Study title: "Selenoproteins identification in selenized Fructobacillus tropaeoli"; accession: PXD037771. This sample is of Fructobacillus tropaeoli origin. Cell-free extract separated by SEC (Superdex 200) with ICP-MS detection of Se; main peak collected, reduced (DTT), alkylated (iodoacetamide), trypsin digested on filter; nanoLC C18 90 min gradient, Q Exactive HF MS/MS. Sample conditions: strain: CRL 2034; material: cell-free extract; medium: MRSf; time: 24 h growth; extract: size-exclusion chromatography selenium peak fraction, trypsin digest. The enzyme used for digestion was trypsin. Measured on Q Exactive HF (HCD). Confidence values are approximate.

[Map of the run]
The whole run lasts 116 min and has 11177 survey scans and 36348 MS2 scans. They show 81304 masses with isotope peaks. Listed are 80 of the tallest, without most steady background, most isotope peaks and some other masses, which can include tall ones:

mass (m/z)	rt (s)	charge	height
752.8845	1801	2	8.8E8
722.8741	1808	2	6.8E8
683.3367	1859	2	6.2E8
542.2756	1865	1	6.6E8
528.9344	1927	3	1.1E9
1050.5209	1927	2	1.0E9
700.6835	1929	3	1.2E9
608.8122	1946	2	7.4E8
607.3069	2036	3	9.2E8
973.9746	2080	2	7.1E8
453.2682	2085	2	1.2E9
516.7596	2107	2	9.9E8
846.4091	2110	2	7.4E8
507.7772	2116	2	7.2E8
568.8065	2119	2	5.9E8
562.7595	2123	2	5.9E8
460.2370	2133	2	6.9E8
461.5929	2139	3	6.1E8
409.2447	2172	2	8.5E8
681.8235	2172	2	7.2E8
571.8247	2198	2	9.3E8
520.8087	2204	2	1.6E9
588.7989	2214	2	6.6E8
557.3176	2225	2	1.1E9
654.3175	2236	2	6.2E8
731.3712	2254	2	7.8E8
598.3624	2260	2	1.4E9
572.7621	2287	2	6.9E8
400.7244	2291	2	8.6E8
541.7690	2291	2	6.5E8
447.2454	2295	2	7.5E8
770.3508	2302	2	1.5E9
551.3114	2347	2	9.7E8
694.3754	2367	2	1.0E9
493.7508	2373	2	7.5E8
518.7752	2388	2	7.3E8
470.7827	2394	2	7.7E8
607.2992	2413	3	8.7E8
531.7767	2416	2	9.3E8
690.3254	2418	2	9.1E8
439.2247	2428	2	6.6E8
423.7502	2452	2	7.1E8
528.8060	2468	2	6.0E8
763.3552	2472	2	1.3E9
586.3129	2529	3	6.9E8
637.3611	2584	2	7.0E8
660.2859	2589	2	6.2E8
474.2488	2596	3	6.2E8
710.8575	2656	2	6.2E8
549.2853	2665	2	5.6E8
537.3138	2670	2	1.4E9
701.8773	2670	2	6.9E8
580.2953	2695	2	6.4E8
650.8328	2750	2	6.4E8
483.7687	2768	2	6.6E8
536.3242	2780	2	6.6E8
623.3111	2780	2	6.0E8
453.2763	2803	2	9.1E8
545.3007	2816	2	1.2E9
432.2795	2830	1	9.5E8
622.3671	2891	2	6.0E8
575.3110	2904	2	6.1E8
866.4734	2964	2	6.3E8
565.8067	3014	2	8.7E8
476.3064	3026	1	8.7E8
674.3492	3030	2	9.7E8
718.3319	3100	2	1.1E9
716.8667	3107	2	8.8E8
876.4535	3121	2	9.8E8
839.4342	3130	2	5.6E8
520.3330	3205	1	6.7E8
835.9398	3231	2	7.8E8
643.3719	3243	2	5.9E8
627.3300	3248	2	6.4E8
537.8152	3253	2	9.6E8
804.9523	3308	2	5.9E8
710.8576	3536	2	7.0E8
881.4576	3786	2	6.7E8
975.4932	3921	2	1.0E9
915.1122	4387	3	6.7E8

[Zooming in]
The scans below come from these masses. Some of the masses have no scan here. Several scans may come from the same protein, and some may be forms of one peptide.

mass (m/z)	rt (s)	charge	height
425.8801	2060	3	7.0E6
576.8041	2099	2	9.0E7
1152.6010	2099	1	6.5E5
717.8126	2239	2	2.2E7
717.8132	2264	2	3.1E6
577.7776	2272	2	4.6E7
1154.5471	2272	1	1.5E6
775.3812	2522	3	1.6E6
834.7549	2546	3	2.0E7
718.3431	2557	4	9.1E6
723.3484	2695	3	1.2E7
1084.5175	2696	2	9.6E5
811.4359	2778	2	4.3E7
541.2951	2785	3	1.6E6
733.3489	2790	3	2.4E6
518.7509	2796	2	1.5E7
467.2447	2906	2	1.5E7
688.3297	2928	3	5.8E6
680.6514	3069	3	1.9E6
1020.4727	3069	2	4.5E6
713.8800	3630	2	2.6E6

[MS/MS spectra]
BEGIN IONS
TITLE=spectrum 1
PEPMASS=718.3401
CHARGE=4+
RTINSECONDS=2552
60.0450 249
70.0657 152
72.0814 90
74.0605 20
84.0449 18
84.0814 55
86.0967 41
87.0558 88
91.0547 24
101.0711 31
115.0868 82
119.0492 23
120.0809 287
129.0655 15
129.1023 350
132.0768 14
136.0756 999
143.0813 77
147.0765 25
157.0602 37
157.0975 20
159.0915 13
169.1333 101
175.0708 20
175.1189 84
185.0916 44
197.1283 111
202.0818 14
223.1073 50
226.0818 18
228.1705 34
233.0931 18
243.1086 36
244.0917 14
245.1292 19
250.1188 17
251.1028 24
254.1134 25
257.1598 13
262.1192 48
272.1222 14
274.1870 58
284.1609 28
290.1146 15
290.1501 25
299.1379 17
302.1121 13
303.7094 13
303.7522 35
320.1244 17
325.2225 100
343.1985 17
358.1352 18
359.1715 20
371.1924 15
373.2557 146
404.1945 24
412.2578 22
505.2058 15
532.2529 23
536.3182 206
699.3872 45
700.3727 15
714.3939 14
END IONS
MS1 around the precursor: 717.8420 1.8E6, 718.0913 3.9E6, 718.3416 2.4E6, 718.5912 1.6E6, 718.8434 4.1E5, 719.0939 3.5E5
Assigned peaks: no ion series assigned
Potential peptides: unassigned

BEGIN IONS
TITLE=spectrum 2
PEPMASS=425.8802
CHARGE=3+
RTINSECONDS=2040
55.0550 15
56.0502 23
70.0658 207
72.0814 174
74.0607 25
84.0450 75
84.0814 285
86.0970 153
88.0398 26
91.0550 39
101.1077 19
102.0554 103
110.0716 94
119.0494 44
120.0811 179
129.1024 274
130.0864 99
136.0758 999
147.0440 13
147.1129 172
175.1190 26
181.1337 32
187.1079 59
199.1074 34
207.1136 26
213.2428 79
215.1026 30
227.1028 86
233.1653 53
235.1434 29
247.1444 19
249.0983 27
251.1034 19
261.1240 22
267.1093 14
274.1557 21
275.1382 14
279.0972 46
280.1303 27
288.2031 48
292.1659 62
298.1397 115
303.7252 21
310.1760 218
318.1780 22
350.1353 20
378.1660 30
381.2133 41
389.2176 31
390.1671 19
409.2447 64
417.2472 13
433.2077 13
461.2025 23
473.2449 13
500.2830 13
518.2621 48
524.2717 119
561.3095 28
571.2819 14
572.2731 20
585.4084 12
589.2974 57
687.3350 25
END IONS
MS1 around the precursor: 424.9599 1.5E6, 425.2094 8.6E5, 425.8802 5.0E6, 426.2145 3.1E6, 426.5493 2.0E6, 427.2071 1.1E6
Assigned peaks:
mz,ion
147.1129,y1
74.0607,y1²⁺
310.1760,y2
409.2447,y3
524.2717,y4
687.3350,y5
292.1659,b2
389.2176,b3
518.2621,b4
589.2974,b5
129.1024,y1-H2O
130.0864,y1-NH3
274.1557,b2-H2O
275.1382,b2-NH3
571.2819,b5-H2O
572.2731,b5-NH3
101.1077,a1
187.1079,internal DV-CO
199.1074,internal PE-CO
215.1026,internal DV
227.1028,internal PE
251.1034,internal YD-CO
261.1240,internal YP
279.0972,internal YD
280.1303,internal PEA-H2O
298.1397,internal PEA
350.1353,internal AYD
378.1660,internal YDV
390.1671,internal YPE
461.2025,internal YPEA
70.0658,imm P
72.0814,imm V
84.0450,imm E-H2O
84.0814,imm K-NH3
88.0398,imm D
102.0554,imm E
136.0758,imm Y
Potential peptides: {"KYPEAYDVYK": "99%"}

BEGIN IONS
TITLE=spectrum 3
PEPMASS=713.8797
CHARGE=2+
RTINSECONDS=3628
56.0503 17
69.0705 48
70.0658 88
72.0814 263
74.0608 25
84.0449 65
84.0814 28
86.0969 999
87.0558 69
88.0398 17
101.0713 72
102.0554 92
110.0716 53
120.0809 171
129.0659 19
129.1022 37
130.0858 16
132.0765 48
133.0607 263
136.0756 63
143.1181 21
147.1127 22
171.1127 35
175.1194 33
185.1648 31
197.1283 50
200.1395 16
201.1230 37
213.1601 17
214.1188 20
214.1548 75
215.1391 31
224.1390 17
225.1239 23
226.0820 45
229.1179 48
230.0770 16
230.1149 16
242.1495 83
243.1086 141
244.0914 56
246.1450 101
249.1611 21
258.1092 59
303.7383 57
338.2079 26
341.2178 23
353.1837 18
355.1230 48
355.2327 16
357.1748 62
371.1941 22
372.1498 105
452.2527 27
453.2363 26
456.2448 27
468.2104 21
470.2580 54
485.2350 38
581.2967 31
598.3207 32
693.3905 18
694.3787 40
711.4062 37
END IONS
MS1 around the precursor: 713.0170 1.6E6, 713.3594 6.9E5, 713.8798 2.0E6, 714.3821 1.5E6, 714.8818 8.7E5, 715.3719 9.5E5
Assigned peaks:
mz,ion
133.0607,y1
246.1450,y2
242.1495,b2
355.2327,b3
470.2580,b4
598.3207,b5
711.4062,b6
229.1179,y2-NH3
357.1748,y3-H2O
485.2350,y4-H2O
224.1390,b2-H2O
225.1239,b2-NH3
338.2079,b3-NH3
452.2527,b4-H2O
453.2363,b4-NH3
581.2967,b5-NH3
693.3905,b6-H2O
694.3787,b6-NH3
101.0713,a1
214.1548,a2
185.1648,internal LV-CO
213.1601,internal LV
214.1188,internal VN
230.1149,internal QE-CO
243.1086,internal NQ
244.0914,internal DQ
258.1092,internal QE
341.2178,internal QLV
353.1837,internal QEI-H2O
371.1941,internal QEI
372.1498,internal NQE
456.2448,internal DQLV
72.0814,imm V
84.0449,imm E-H2O
86.0969,imm L/I
87.0558,imm N
88.0398,imm D
102.0554,imm E
Potential peptides: {"QILDQLVNQEIN": "99%"}

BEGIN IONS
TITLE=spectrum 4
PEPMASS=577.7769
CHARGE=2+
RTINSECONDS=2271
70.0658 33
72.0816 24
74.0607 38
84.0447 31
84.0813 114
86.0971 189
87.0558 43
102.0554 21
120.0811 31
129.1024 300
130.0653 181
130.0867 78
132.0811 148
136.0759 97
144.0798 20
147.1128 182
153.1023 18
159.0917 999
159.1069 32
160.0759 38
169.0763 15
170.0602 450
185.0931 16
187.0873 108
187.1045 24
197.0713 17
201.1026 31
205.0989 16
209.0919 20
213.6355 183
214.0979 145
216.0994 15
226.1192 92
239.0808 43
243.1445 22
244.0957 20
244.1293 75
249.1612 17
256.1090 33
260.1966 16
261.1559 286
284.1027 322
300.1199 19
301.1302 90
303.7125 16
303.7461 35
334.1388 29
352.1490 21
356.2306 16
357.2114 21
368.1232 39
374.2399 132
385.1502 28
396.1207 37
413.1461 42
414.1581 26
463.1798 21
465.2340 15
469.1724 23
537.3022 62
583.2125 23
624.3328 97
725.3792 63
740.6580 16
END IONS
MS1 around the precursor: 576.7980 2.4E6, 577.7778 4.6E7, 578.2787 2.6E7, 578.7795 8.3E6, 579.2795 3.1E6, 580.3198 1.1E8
Assigned peaks:
mz,ion
147.1128,y1
261.1559,y2
374.2399,y3
537.3022,y4
624.3328,y5
725.3792,y6
301.1302,b2
129.1024,y1-H2O
130.0867,y1-NH3
243.1445,y2-H2O
244.1293,y2-NH3
356.2306,y3-H2O
357.2114,y3-NH3
284.1027,b2-NH3
413.1461,b3-NH3
334.1388,internal TSY-H2O
352.1490,internal TSY
465.2340,internal TSYL
74.0607,imm T
84.0447,imm E-H2O
84.0813,imm K-NH3
86.0971,imm L/I
87.0558,imm N
102.0554,imm E
136.0759,imm Y
159.0917,imm W
Potential peptides: {"WNETSYLNK": "99%"}

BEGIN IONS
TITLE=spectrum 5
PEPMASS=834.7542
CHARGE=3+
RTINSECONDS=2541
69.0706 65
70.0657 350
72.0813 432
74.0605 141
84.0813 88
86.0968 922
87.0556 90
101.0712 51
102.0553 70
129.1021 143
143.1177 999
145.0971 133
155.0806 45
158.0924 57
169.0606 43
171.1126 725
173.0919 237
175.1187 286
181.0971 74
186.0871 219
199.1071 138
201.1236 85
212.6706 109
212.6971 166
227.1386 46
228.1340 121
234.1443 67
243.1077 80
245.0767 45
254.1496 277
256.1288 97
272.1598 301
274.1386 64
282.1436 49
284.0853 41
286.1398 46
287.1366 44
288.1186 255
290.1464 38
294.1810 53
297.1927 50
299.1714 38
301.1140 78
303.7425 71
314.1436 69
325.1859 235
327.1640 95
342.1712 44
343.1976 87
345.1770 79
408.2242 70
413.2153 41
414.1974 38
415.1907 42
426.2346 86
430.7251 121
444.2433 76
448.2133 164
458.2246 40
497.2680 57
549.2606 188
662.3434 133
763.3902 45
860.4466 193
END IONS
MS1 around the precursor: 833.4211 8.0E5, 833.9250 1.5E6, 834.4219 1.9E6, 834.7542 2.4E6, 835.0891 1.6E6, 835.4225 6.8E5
Assigned peaks:
mz,ion
175.1187,y1
290.1464,y2
181.0971,y3²⁺
448.2133,y4
549.2606,y5
662.3434,y6
763.3902,y7
860.4466,y8
430.7251,y8²⁺
171.1126,b2
272.1598,b3
343.1976,b4
444.2433,b5
158.0924,y1-NH3
254.1496,b3-H2O
325.1859,b4-H2O
426.2346,b5-H2O
497.2680,b6-H2O
143.1177,a2
145.0971,internal TA-CO
155.0806,internal TA-H2O
173.0919,internal TA
186.0871,internal NA
199.1071,internal PT
201.1236,internal VT
228.1340,internal QV
245.0767,internal DE
256.1288,internal TAT-H2O
274.1386,internal TAT
288.1186,internal TAD
299.1714,internal INA
301.1140,internal NAD
345.1770,internal TATA
414.1974,internal ADQV
70.0657,imm P
72.0813,imm V
74.0605,imm T
84.0813,imm K-NH3
86.0968,imm L/I
87.0556,imm N
101.0712,imm Q
102.0553,imm E
Potential peptides: {"AVTATADQVKDEINADPTLTSADR": "90%"}

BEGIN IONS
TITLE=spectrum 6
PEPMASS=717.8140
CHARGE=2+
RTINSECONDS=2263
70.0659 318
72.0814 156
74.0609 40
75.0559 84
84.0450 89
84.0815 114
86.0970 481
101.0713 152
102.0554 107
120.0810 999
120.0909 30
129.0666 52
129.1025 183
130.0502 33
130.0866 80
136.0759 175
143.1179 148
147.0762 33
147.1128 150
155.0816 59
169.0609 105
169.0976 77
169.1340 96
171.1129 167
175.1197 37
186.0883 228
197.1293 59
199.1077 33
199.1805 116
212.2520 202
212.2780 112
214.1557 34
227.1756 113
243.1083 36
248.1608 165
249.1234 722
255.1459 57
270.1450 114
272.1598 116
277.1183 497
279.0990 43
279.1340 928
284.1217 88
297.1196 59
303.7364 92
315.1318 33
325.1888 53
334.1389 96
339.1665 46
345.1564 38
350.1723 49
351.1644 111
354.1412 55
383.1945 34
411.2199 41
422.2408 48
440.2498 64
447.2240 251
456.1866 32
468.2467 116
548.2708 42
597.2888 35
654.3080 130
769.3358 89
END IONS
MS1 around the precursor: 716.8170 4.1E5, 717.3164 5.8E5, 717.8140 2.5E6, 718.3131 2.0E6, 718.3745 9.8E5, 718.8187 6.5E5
Assigned peaks:
mz,ion
147.1128,y1
248.1608,y2
411.2199,y3
468.2467,y4
597.2888,y5
654.3080,y6
769.3358,y7
277.1183,b2
334.1389,b3
129.1025,y1-H2O
130.0866,y1-NH3
249.1234,a2
243.1083,internal GQG
297.1196,internal EGQ-H2O
315.1318,internal EGQ
74.0609,imm T
84.0450,imm E-H2O
84.0815,imm K-NH3
101.0713,imm Q
102.0554,imm E
120.0810,imm F
136.0759,imm Y
Potential peptides: {"FEGQGFN[+0.9840]GEGYTK": "90%"}

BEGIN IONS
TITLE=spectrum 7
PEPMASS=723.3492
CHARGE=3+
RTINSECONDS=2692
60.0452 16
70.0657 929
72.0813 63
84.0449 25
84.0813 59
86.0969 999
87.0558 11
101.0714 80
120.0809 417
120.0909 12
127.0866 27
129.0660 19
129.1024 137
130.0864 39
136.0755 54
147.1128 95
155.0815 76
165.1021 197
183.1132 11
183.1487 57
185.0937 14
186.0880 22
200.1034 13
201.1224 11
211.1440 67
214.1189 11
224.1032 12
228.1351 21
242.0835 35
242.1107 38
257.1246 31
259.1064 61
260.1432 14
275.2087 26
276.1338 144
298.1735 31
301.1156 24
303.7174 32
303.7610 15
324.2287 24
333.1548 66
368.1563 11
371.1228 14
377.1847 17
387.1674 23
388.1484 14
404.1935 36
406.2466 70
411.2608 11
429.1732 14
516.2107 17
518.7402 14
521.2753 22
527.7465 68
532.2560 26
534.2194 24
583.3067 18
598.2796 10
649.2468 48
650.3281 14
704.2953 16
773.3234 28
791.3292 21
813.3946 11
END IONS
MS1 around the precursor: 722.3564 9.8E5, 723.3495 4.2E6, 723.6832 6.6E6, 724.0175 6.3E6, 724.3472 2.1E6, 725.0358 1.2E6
Assigned peaks:
mz,ion
147.1128,y1
275.2087,y2
406.2466,y3
521.2753,y4
650.3281,y5
813.3946,y6
527.7465,y9²⁺
276.1338,b2
333.1548,b3
404.1935,b4
532.2560,b5
704.2953,b7
791.3292,b8
129.1024,y1-H2O
130.0864,y1-NH3
518.7402,y9-H2O²⁺
259.1064,b2-NH3
387.1674,b4-NH3
773.3234,b8-H2O
127.0866,internal PG-CO
129.0660,internal GA
155.0815,internal PG
183.1487,internal PL-CO
185.0937,internal SP
186.0880,internal QG
200.1034,internal AQ
211.1440,internal PL
257.1246,internal QGA
260.1432,internal MK
298.1735,internal SPL
301.1156,internal QGD
324.2287,internal PLL
388.1484,internal QGDS
411.2608,internal SPLL
534.2194,internal PGSYE
649.2468,internal PGSYED
60.0452,imm S
70.0657,imm P
84.0449,imm E-H2O
84.0813,imm K-NH3
86.0969,imm L/I
101.0714,imm Q
120.0809,imm F
136.0755,imm Y
Potential peptides: {"FQGAQGDSPLLPGSYEDMKK": "99%"}

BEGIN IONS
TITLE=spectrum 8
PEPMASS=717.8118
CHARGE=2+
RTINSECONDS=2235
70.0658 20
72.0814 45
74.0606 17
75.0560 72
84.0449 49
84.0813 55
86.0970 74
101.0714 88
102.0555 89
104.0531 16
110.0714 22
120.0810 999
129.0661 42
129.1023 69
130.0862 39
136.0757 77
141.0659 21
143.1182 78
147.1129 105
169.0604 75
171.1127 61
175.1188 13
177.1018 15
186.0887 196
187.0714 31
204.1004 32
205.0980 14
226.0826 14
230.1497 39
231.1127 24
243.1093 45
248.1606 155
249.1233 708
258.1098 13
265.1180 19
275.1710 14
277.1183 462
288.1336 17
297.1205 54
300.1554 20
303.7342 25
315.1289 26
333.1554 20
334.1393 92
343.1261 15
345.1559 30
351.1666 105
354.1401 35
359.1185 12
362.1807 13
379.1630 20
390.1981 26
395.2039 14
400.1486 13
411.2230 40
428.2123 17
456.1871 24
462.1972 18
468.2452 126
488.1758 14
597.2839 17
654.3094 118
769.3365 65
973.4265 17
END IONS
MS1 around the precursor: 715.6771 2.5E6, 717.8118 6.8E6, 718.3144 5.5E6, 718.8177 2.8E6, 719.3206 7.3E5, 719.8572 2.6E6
The same precursor as scan 6 and at about the same time. The peaks in common include that scan's b3, y1, y2, y3, y4, y5, y6 and y7.
Assigned peaks:
mz,ion
147.1129,y1
248.1606,y2
411.2230,y3
468.2452,y4
597.2839,y5
654.3094,y6
769.3365,y7
973.4265,y9
277.1183,b2
334.1393,b3
462.1972,b4
129.1023,y1-H2O
130.0862,y1-NH3
230.1497,y2-H2O
249.1233,a2
169.0604,internal EG-H2O
177.1018,internal GF-CO
186.0887,internal GQ
187.0714,internal EG
205.0980,internal GF
243.1093,internal GQG
265.1180,internal YT
297.1205,internal EGQ-H2O
315.1289,internal EGQ
333.1554,internal QGF
359.1185,internal N[+0.9840]GEG
74.0606,imm T
84.0449,imm E-H2O
84.0813,imm K-NH3
101.0714,imm Q
102.0555,imm E
120.0810,imm F
136.0757,imm Y
Potential peptides: {"FEGQGFN[+0.9840]GEGYTK": "99%"}

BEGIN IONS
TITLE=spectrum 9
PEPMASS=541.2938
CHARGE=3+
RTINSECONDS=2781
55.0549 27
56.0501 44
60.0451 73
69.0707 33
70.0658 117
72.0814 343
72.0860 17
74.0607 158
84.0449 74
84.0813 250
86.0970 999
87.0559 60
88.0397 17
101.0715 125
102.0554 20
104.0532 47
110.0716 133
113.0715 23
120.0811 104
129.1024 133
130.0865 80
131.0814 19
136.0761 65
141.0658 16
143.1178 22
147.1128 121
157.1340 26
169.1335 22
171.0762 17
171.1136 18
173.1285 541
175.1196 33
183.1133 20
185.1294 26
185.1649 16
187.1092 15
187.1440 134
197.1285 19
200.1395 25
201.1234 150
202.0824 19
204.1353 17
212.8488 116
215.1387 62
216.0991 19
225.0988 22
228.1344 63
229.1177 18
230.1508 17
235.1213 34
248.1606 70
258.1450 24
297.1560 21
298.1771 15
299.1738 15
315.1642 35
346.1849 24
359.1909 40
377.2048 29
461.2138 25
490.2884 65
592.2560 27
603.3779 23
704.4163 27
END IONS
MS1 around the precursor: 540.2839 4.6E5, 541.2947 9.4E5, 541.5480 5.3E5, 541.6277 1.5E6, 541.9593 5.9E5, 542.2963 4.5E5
Assigned peaks:
mz,ion
147.1128,y1
74.0607,y1²⁺
248.1606,y2
377.2048,y3
490.2884,y4
603.3779,y5
704.4163,y6
201.1234,b2
258.1450,b3
315.1642,b4
129.1024,y1-H2O
130.0865,y1-NH3
359.1909,y3-H2O
183.1133,b2-H2O
297.1560,b4-H2O
60.0451,a1
173.1285,a2
230.1508,a3
143.1178,internal LG-CO
171.1136,internal LG
187.1440,internal TI-CO
197.1285,internal TI-H2O
202.0824,internal SN
215.1387,internal TI
216.0991,internal NT
228.1344,internal LGG
84.0449,imm E-H2O
84.0813,imm K-NH3
86.0970,imm L/I
87.0559,imm N
102.0554,imm E
Potential peptides: {"SLGGLSNTSTTIIETK": "99%"}

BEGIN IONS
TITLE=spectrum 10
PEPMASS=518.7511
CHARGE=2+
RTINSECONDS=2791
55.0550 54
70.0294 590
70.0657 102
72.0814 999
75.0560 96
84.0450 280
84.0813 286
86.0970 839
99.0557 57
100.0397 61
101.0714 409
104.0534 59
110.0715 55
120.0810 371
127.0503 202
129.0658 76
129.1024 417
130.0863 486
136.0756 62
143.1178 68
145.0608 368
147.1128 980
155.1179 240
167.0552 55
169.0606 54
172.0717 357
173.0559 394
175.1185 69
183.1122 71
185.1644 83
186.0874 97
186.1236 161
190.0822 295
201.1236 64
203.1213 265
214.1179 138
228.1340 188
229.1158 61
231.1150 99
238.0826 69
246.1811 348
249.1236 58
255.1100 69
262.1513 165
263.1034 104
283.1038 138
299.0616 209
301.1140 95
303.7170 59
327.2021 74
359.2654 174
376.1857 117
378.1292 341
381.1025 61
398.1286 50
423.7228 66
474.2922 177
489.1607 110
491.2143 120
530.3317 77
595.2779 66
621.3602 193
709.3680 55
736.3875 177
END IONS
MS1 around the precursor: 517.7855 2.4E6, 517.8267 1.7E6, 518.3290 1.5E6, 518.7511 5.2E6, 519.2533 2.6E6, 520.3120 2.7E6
Assigned peaks:
mz,ion
147.1128,y1
246.1811,y2
359.2654,y3
474.2922,y4
621.3602,y5
736.3875,y6
173.0559,b2
301.1140,b3
129.1024,y1-H2O
130.0863,y1-NH3
423.7228,y7-H2O²⁺
283.1038,b3-H2O
398.1286,b4-H2O
145.0608,a2
186.0874,internal GQ
263.1034,internal DF
376.1857,internal FDL
378.1292,internal DFD
491.2143,internal DFDL
72.0814,imm V
84.0450,imm Q-NH3
84.0813,imm K-NH3
86.0970,imm L/I
101.0714,imm Q
120.0810,imm F
Potential peptides: {"N[+0.9840]GQDFDLVK": "98%"}

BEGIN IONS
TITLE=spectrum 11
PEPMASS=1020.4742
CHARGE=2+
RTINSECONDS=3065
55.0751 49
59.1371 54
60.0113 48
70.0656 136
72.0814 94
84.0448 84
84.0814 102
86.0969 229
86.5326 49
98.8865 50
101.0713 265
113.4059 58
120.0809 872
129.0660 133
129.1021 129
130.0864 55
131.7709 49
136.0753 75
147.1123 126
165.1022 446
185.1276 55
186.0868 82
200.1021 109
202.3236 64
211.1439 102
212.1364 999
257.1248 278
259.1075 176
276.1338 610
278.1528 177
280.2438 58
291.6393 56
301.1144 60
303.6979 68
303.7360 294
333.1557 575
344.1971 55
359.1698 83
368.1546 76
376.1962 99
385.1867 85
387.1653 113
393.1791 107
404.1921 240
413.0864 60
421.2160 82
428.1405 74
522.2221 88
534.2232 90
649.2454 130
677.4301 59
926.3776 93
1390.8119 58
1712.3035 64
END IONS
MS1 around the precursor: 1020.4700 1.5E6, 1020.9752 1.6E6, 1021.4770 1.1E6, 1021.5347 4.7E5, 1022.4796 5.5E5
Against scan 7, the neutral mass is about 128.09 Da lighter. The peaks in common include scan 7's b2, b3, b4 and y1. Shifted by that mass: that scan's y3 to 278.1528 (y2 here), y4 to 393.1791 (y3 here).
Assigned peaks:
mz,ion
147.1123,y1
278.1528,y2
393.1791,y3
522.2221,y4
276.1338,b2
333.1557,b3
404.1921,b4
129.1021,y1-H2O
130.0864,y1-NH3
259.1075,b2-NH3
387.1653,b4-NH3
376.1962,a4
129.0660,internal GA
186.0868,internal QG
200.1021,internal AQ
211.1439,internal PL
257.1248,internal QGA
301.1144,internal QGD
649.2454,internal PGSYED
70.0656,imm P
84.0448,imm E-H2O
84.0814,imm K-NH3
86.0969,imm L/I
101.0713,imm Q
120.0809,imm F
136.0753,imm Y
Potential peptides: {"FQGAQGDSPLLPGSYEDMK": "90%"}

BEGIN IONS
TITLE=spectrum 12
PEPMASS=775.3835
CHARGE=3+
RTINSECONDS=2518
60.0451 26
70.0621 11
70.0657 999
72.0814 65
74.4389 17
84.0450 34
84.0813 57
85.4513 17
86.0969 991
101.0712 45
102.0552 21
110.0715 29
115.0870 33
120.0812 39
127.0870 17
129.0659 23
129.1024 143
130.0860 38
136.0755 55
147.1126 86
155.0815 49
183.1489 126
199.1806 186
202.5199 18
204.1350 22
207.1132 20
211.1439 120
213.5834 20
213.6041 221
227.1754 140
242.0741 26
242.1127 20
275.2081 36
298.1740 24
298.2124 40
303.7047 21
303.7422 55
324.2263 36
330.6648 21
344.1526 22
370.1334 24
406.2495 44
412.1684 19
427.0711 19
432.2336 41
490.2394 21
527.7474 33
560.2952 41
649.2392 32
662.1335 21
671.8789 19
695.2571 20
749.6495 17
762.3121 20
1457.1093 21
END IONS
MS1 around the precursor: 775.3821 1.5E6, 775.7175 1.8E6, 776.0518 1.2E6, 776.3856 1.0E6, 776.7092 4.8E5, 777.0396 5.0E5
Against scan 7, this peptide measures about 156.10 Da heavier. Recurring here: scan 7's y1, y2, y3 and y9²⁺. Shifted by that mass: that scan's b2 to 432.2336 (b3 here), b4 to 560.2952 (b5 here).
Assigned peaks:
mz,ion
147.1126,y1
275.2081,y2
406.2495,y3
527.7474,y9²⁺
432.2336,b3
560.2952,b5
129.1024,y1-H2O
130.0860,y1-NH3
127.0870,internal PG-CO
129.0659,internal GA
155.0815,internal PG
183.1489,internal PL-CO
199.1806,internal LL-CO
211.1439,internal PL
227.1754,internal LL
242.1127,internal PGS
298.1740,internal SPL
324.2263,internal PLL
60.0451,imm S
70.0657,imm P
84.0450,imm E-H2O
84.0813,imm K-NH3
86.0969,imm L/I
101.0712,imm Q
102.0552,imm E
120.0812,imm F
136.0755,imm Y
Potential peptides: {"RFQGAQGDSPLLPGSYEDMKK": "90%"}

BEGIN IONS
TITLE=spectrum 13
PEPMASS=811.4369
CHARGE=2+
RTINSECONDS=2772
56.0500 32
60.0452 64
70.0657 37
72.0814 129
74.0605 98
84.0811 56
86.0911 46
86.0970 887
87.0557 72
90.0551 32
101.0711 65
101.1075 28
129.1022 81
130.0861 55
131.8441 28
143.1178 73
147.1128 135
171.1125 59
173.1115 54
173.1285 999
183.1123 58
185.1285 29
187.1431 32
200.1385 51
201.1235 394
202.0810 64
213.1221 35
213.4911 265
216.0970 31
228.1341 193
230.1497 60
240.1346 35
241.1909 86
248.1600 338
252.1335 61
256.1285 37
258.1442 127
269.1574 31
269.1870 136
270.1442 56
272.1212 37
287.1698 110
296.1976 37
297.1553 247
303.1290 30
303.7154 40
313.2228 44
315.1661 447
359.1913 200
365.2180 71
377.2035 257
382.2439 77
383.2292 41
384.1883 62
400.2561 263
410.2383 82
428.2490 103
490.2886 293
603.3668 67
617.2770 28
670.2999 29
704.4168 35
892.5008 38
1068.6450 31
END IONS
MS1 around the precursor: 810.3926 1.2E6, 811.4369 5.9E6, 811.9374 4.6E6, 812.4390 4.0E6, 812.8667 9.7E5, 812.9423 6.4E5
Same neutral mass as scan 9, in a different charge state and at about the same time. The peaks in common include scan 9's b3, b4, y1, y2, y3, y4, y5 and y6.
Assigned peaks:
mz,ion
147.1128,y1
248.1600,y2
377.2035,y3
490.2886,y4
603.3668,y5
704.4168,y6
892.5008,y8
201.1235,b2
258.1442,b3
315.1661,b4
428.2490,b5
129.1022,y1-H2O
130.0861,y1-NH3
359.1913,y3-H2O
183.1123,b2-H2O
240.1346,b3-H2O
297.1553,b4-H2O
410.2383,b5-H2O
60.0452,a1
173.1285,a2
230.1497,a3
287.1698,a4
400.2561,a5
143.1178,internal LG-CO
171.1125,internal LG
202.0810,internal SN
216.0970,internal NT
228.1341,internal LGG
303.1290,internal SNT
74.0605,imm T
84.0811,imm K-NH3
86.0970,imm L/I
87.0557,imm N
101.1075,imm K
Potential peptides: {"SLGGLSNTSTTIIETK": "99%"}

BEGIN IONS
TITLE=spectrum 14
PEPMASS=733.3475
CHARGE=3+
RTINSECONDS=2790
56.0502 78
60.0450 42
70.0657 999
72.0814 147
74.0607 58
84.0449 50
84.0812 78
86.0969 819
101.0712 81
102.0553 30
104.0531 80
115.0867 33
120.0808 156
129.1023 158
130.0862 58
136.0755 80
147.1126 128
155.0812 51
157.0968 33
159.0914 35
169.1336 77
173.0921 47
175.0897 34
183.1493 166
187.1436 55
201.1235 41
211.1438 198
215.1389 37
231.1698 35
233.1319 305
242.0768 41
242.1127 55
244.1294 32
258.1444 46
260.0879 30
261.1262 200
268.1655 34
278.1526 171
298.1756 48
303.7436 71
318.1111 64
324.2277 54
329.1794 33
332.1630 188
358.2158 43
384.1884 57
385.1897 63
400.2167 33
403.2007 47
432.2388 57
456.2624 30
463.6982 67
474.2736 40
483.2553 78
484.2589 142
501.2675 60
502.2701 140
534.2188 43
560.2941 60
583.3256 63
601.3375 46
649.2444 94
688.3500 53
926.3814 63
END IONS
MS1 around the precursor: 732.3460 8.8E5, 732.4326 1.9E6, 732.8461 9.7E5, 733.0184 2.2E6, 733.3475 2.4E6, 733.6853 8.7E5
Assigned peaks:
mz,ion
147.1126,y1
74.0607,y1²⁺
278.1526,y2
926.3814,y8
463.6982,y8²⁺
432.2388,b3
560.2941,b5
688.3500,b6
129.1023,y1-H2O
130.0862,y1-NH3
261.1262,y2-NH3
155.0812,internal PG
183.1493,internal PL-CO
211.1438,internal PL
242.0768,internal GDS-H2O
242.1127,internal PGS
260.0879,internal GDS
268.1655,internal LPG
298.1756,internal SPL
324.2277,internal PLL
534.2188,internal PGSYE
649.2444,internal PGSYED
60.0450,imm S
70.0657,imm P
84.0449,imm E-H2O
84.0812,imm K-NH3
86.0969,imm L/I
101.0712,imm Q
102.0553,imm E
104.0531,imm M
120.0808,imm F
136.0755,imm Y
Potential peptides: {"RFQGAQGDSPLLPGSYEDMK with an M+2 precursor": "20%", "RFQGAQ[+0.9840]GDSPLLPGSYEDMK with an M+1 precursor": "10%"}
A deamidated peptide is hard to tell from a heavier isotope of the unmodified one.

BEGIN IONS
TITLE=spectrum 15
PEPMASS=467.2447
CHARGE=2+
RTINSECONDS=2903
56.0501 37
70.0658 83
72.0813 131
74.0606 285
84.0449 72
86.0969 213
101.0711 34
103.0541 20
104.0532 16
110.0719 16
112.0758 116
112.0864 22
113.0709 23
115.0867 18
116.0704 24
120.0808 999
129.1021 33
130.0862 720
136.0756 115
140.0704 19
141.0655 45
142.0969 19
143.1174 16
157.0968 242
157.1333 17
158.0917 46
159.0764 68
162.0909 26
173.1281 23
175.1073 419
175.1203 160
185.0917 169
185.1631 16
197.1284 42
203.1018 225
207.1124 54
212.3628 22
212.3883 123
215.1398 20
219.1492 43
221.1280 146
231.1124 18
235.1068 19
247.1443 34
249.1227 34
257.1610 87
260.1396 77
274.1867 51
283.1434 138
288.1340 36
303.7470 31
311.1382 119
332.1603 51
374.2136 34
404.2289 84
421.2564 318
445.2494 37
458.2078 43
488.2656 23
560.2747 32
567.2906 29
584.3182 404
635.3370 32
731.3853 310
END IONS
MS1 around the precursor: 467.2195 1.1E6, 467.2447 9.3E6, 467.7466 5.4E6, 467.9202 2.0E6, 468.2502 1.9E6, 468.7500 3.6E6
Assigned peaks:
mz,ion
175.1203,y1
274.1867,y2
421.2564,y3
584.3182,y4
731.3853,y5
203.1018,b2
158.0917,y1-NH3
257.1610,y2-NH3
404.2289,y3-NH3
567.2906,y4-NH3
185.0917,b2-H2O
332.1603,b3-H2O
74.0606,a1
175.1073,a2
219.1492,internal FV-CO
221.1280,internal TF-CO
231.1124,internal TF-H2O
247.1443,internal FV
249.1227,internal TF
283.1434,internal FY-CO
311.1382,internal FY
458.2078,internal FYF
72.0813,imm V
112.0864,imm R-NH3
120.0808,imm F
136.0756,imm Y
Potential peptides: {"TTFYFVR": "99%"}

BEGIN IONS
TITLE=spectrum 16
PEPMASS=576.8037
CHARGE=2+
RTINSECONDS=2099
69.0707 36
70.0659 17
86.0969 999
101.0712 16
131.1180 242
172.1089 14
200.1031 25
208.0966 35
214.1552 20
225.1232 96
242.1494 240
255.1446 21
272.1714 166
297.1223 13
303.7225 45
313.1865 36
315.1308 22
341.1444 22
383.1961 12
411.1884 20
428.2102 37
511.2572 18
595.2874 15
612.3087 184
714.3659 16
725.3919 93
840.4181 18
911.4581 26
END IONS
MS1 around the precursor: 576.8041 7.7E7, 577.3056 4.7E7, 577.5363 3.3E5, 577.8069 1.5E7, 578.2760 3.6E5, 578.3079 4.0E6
Assigned peaks:
mz,ion
272.1714,y2
612.3087,y5
725.3919,y6
840.4181,y7
911.4581,y8
242.1494,b2
313.1865,b3
428.2102,b4
255.1446,y2-NH3
595.2874,y5-NH3
511.2572,y9-H2O²⁺
225.1232,b2-NH3
411.1884,b4-NH3
214.1552,a2
172.1089,internal QA-CO
200.1031,internal QA
315.1308,internal QAD
341.1444,internal PNE
70.0659,imm P
86.0969,imm L/I
101.0712,imm Q
Potential peptides: {"IQADLPNEPR": "99%"}

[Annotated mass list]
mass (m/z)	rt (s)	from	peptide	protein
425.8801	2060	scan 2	KYPEAYDVYK	Broad specificity phosphatase PhoE (PhoE) (A0A3F3GWN5)
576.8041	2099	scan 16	IQADLPNEPR	Broad specificity phosphatase PhoE (PhoE) (A0A3F3GWN5)
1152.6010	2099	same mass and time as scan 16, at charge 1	IQADLPNEPR	Broad specificity phosphatase PhoE (PhoE) (A0A3F3GWN5)
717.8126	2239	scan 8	FEGQGFN[+0.9840]GEGYTK	Broad specificity phosphatase PhoE (PhoE) (A0A3F3GWN5)
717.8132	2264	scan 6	FEGQGFN[+0.9840]GEGYTK	Broad specificity phosphatase PhoE (PhoE) (A0A3F3GWN5)
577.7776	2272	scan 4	WNETSYLNK	Broad specificity phosphatase PhoE (PhoE) (A0A3F3GWN5)
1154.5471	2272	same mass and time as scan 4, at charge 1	WNETSYLNK	Broad specificity phosphatase PhoE (PhoE) (A0A3F3GWN5)
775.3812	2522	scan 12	RFQGAQGDSPLLPGSYEDMKK	Broad specificity phosphatase PhoE (PhoE) (A0A3F3GWN5)
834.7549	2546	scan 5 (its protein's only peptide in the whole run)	AVTATADQVKDEINADPTLTSADR	LPXTG-motif cell wall anchor domain protein (A0A3F3HB54) (rests on one peptide)
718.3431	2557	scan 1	not assigned	-
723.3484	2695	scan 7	FQGAQGDSPLLPGSYEDMKK	Broad specificity phosphatase PhoE (PhoE) (A0A3F3GWN5)
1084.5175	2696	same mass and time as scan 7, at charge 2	FQGAQGDSPLLPGSYEDMKK	Broad specificity phosphatase PhoE (PhoE) (A0A3F3GWN5)
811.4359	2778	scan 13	SLGGLSNTSTTIIETK	Broad specificity phosphatase PhoE (PhoE) (A0A3F3GWN5)
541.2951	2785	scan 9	SLGGLSNTSTTIIETK	Broad specificity phosphatase PhoE (PhoE) (A0A3F3GWN5)
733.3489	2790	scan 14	RFQGAQGDSPLLPGSYEDMK with an M+2 precursor (only a guess)	Broad specificity phosphatase PhoE (PhoE) (A0A3F3GWN5), if the peptide is right
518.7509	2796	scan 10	N[+0.9840]GQDFDLVK	Broad specificity phosphatase PhoE (PhoE) (A0A3F3GWN5)
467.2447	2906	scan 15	TTFYFVR	Broad specificity phosphatase PhoE (PhoE) (A0A3F3GWN5)
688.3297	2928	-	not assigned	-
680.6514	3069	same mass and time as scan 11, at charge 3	FQGAQGDSPLLPGSYEDMK	Broad specificity phosphatase PhoE (PhoE) (A0A3F3GWN5)
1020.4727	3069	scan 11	FQGAQGDSPLLPGSYEDMK	Broad specificity phosphatase PhoE (PhoE) (A0A3F3GWN5)
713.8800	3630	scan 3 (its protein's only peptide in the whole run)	QILDQLVNQEIN	ylxM (rests on one peptide)

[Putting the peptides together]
- Scans 2, 4, 6, 7, 8, 9, 10, 11, 12, 13, 15 and 16: 10 peptides of Broad specificity phosphatase PhoE (PhoE) (FTRO_0012160, A0A3F3GWN5). These scans cover residues 2-8, 19-39, 67-76, 102-111, 117-129 and 176-209 of its 217 residues. Scan 14 may belong here too.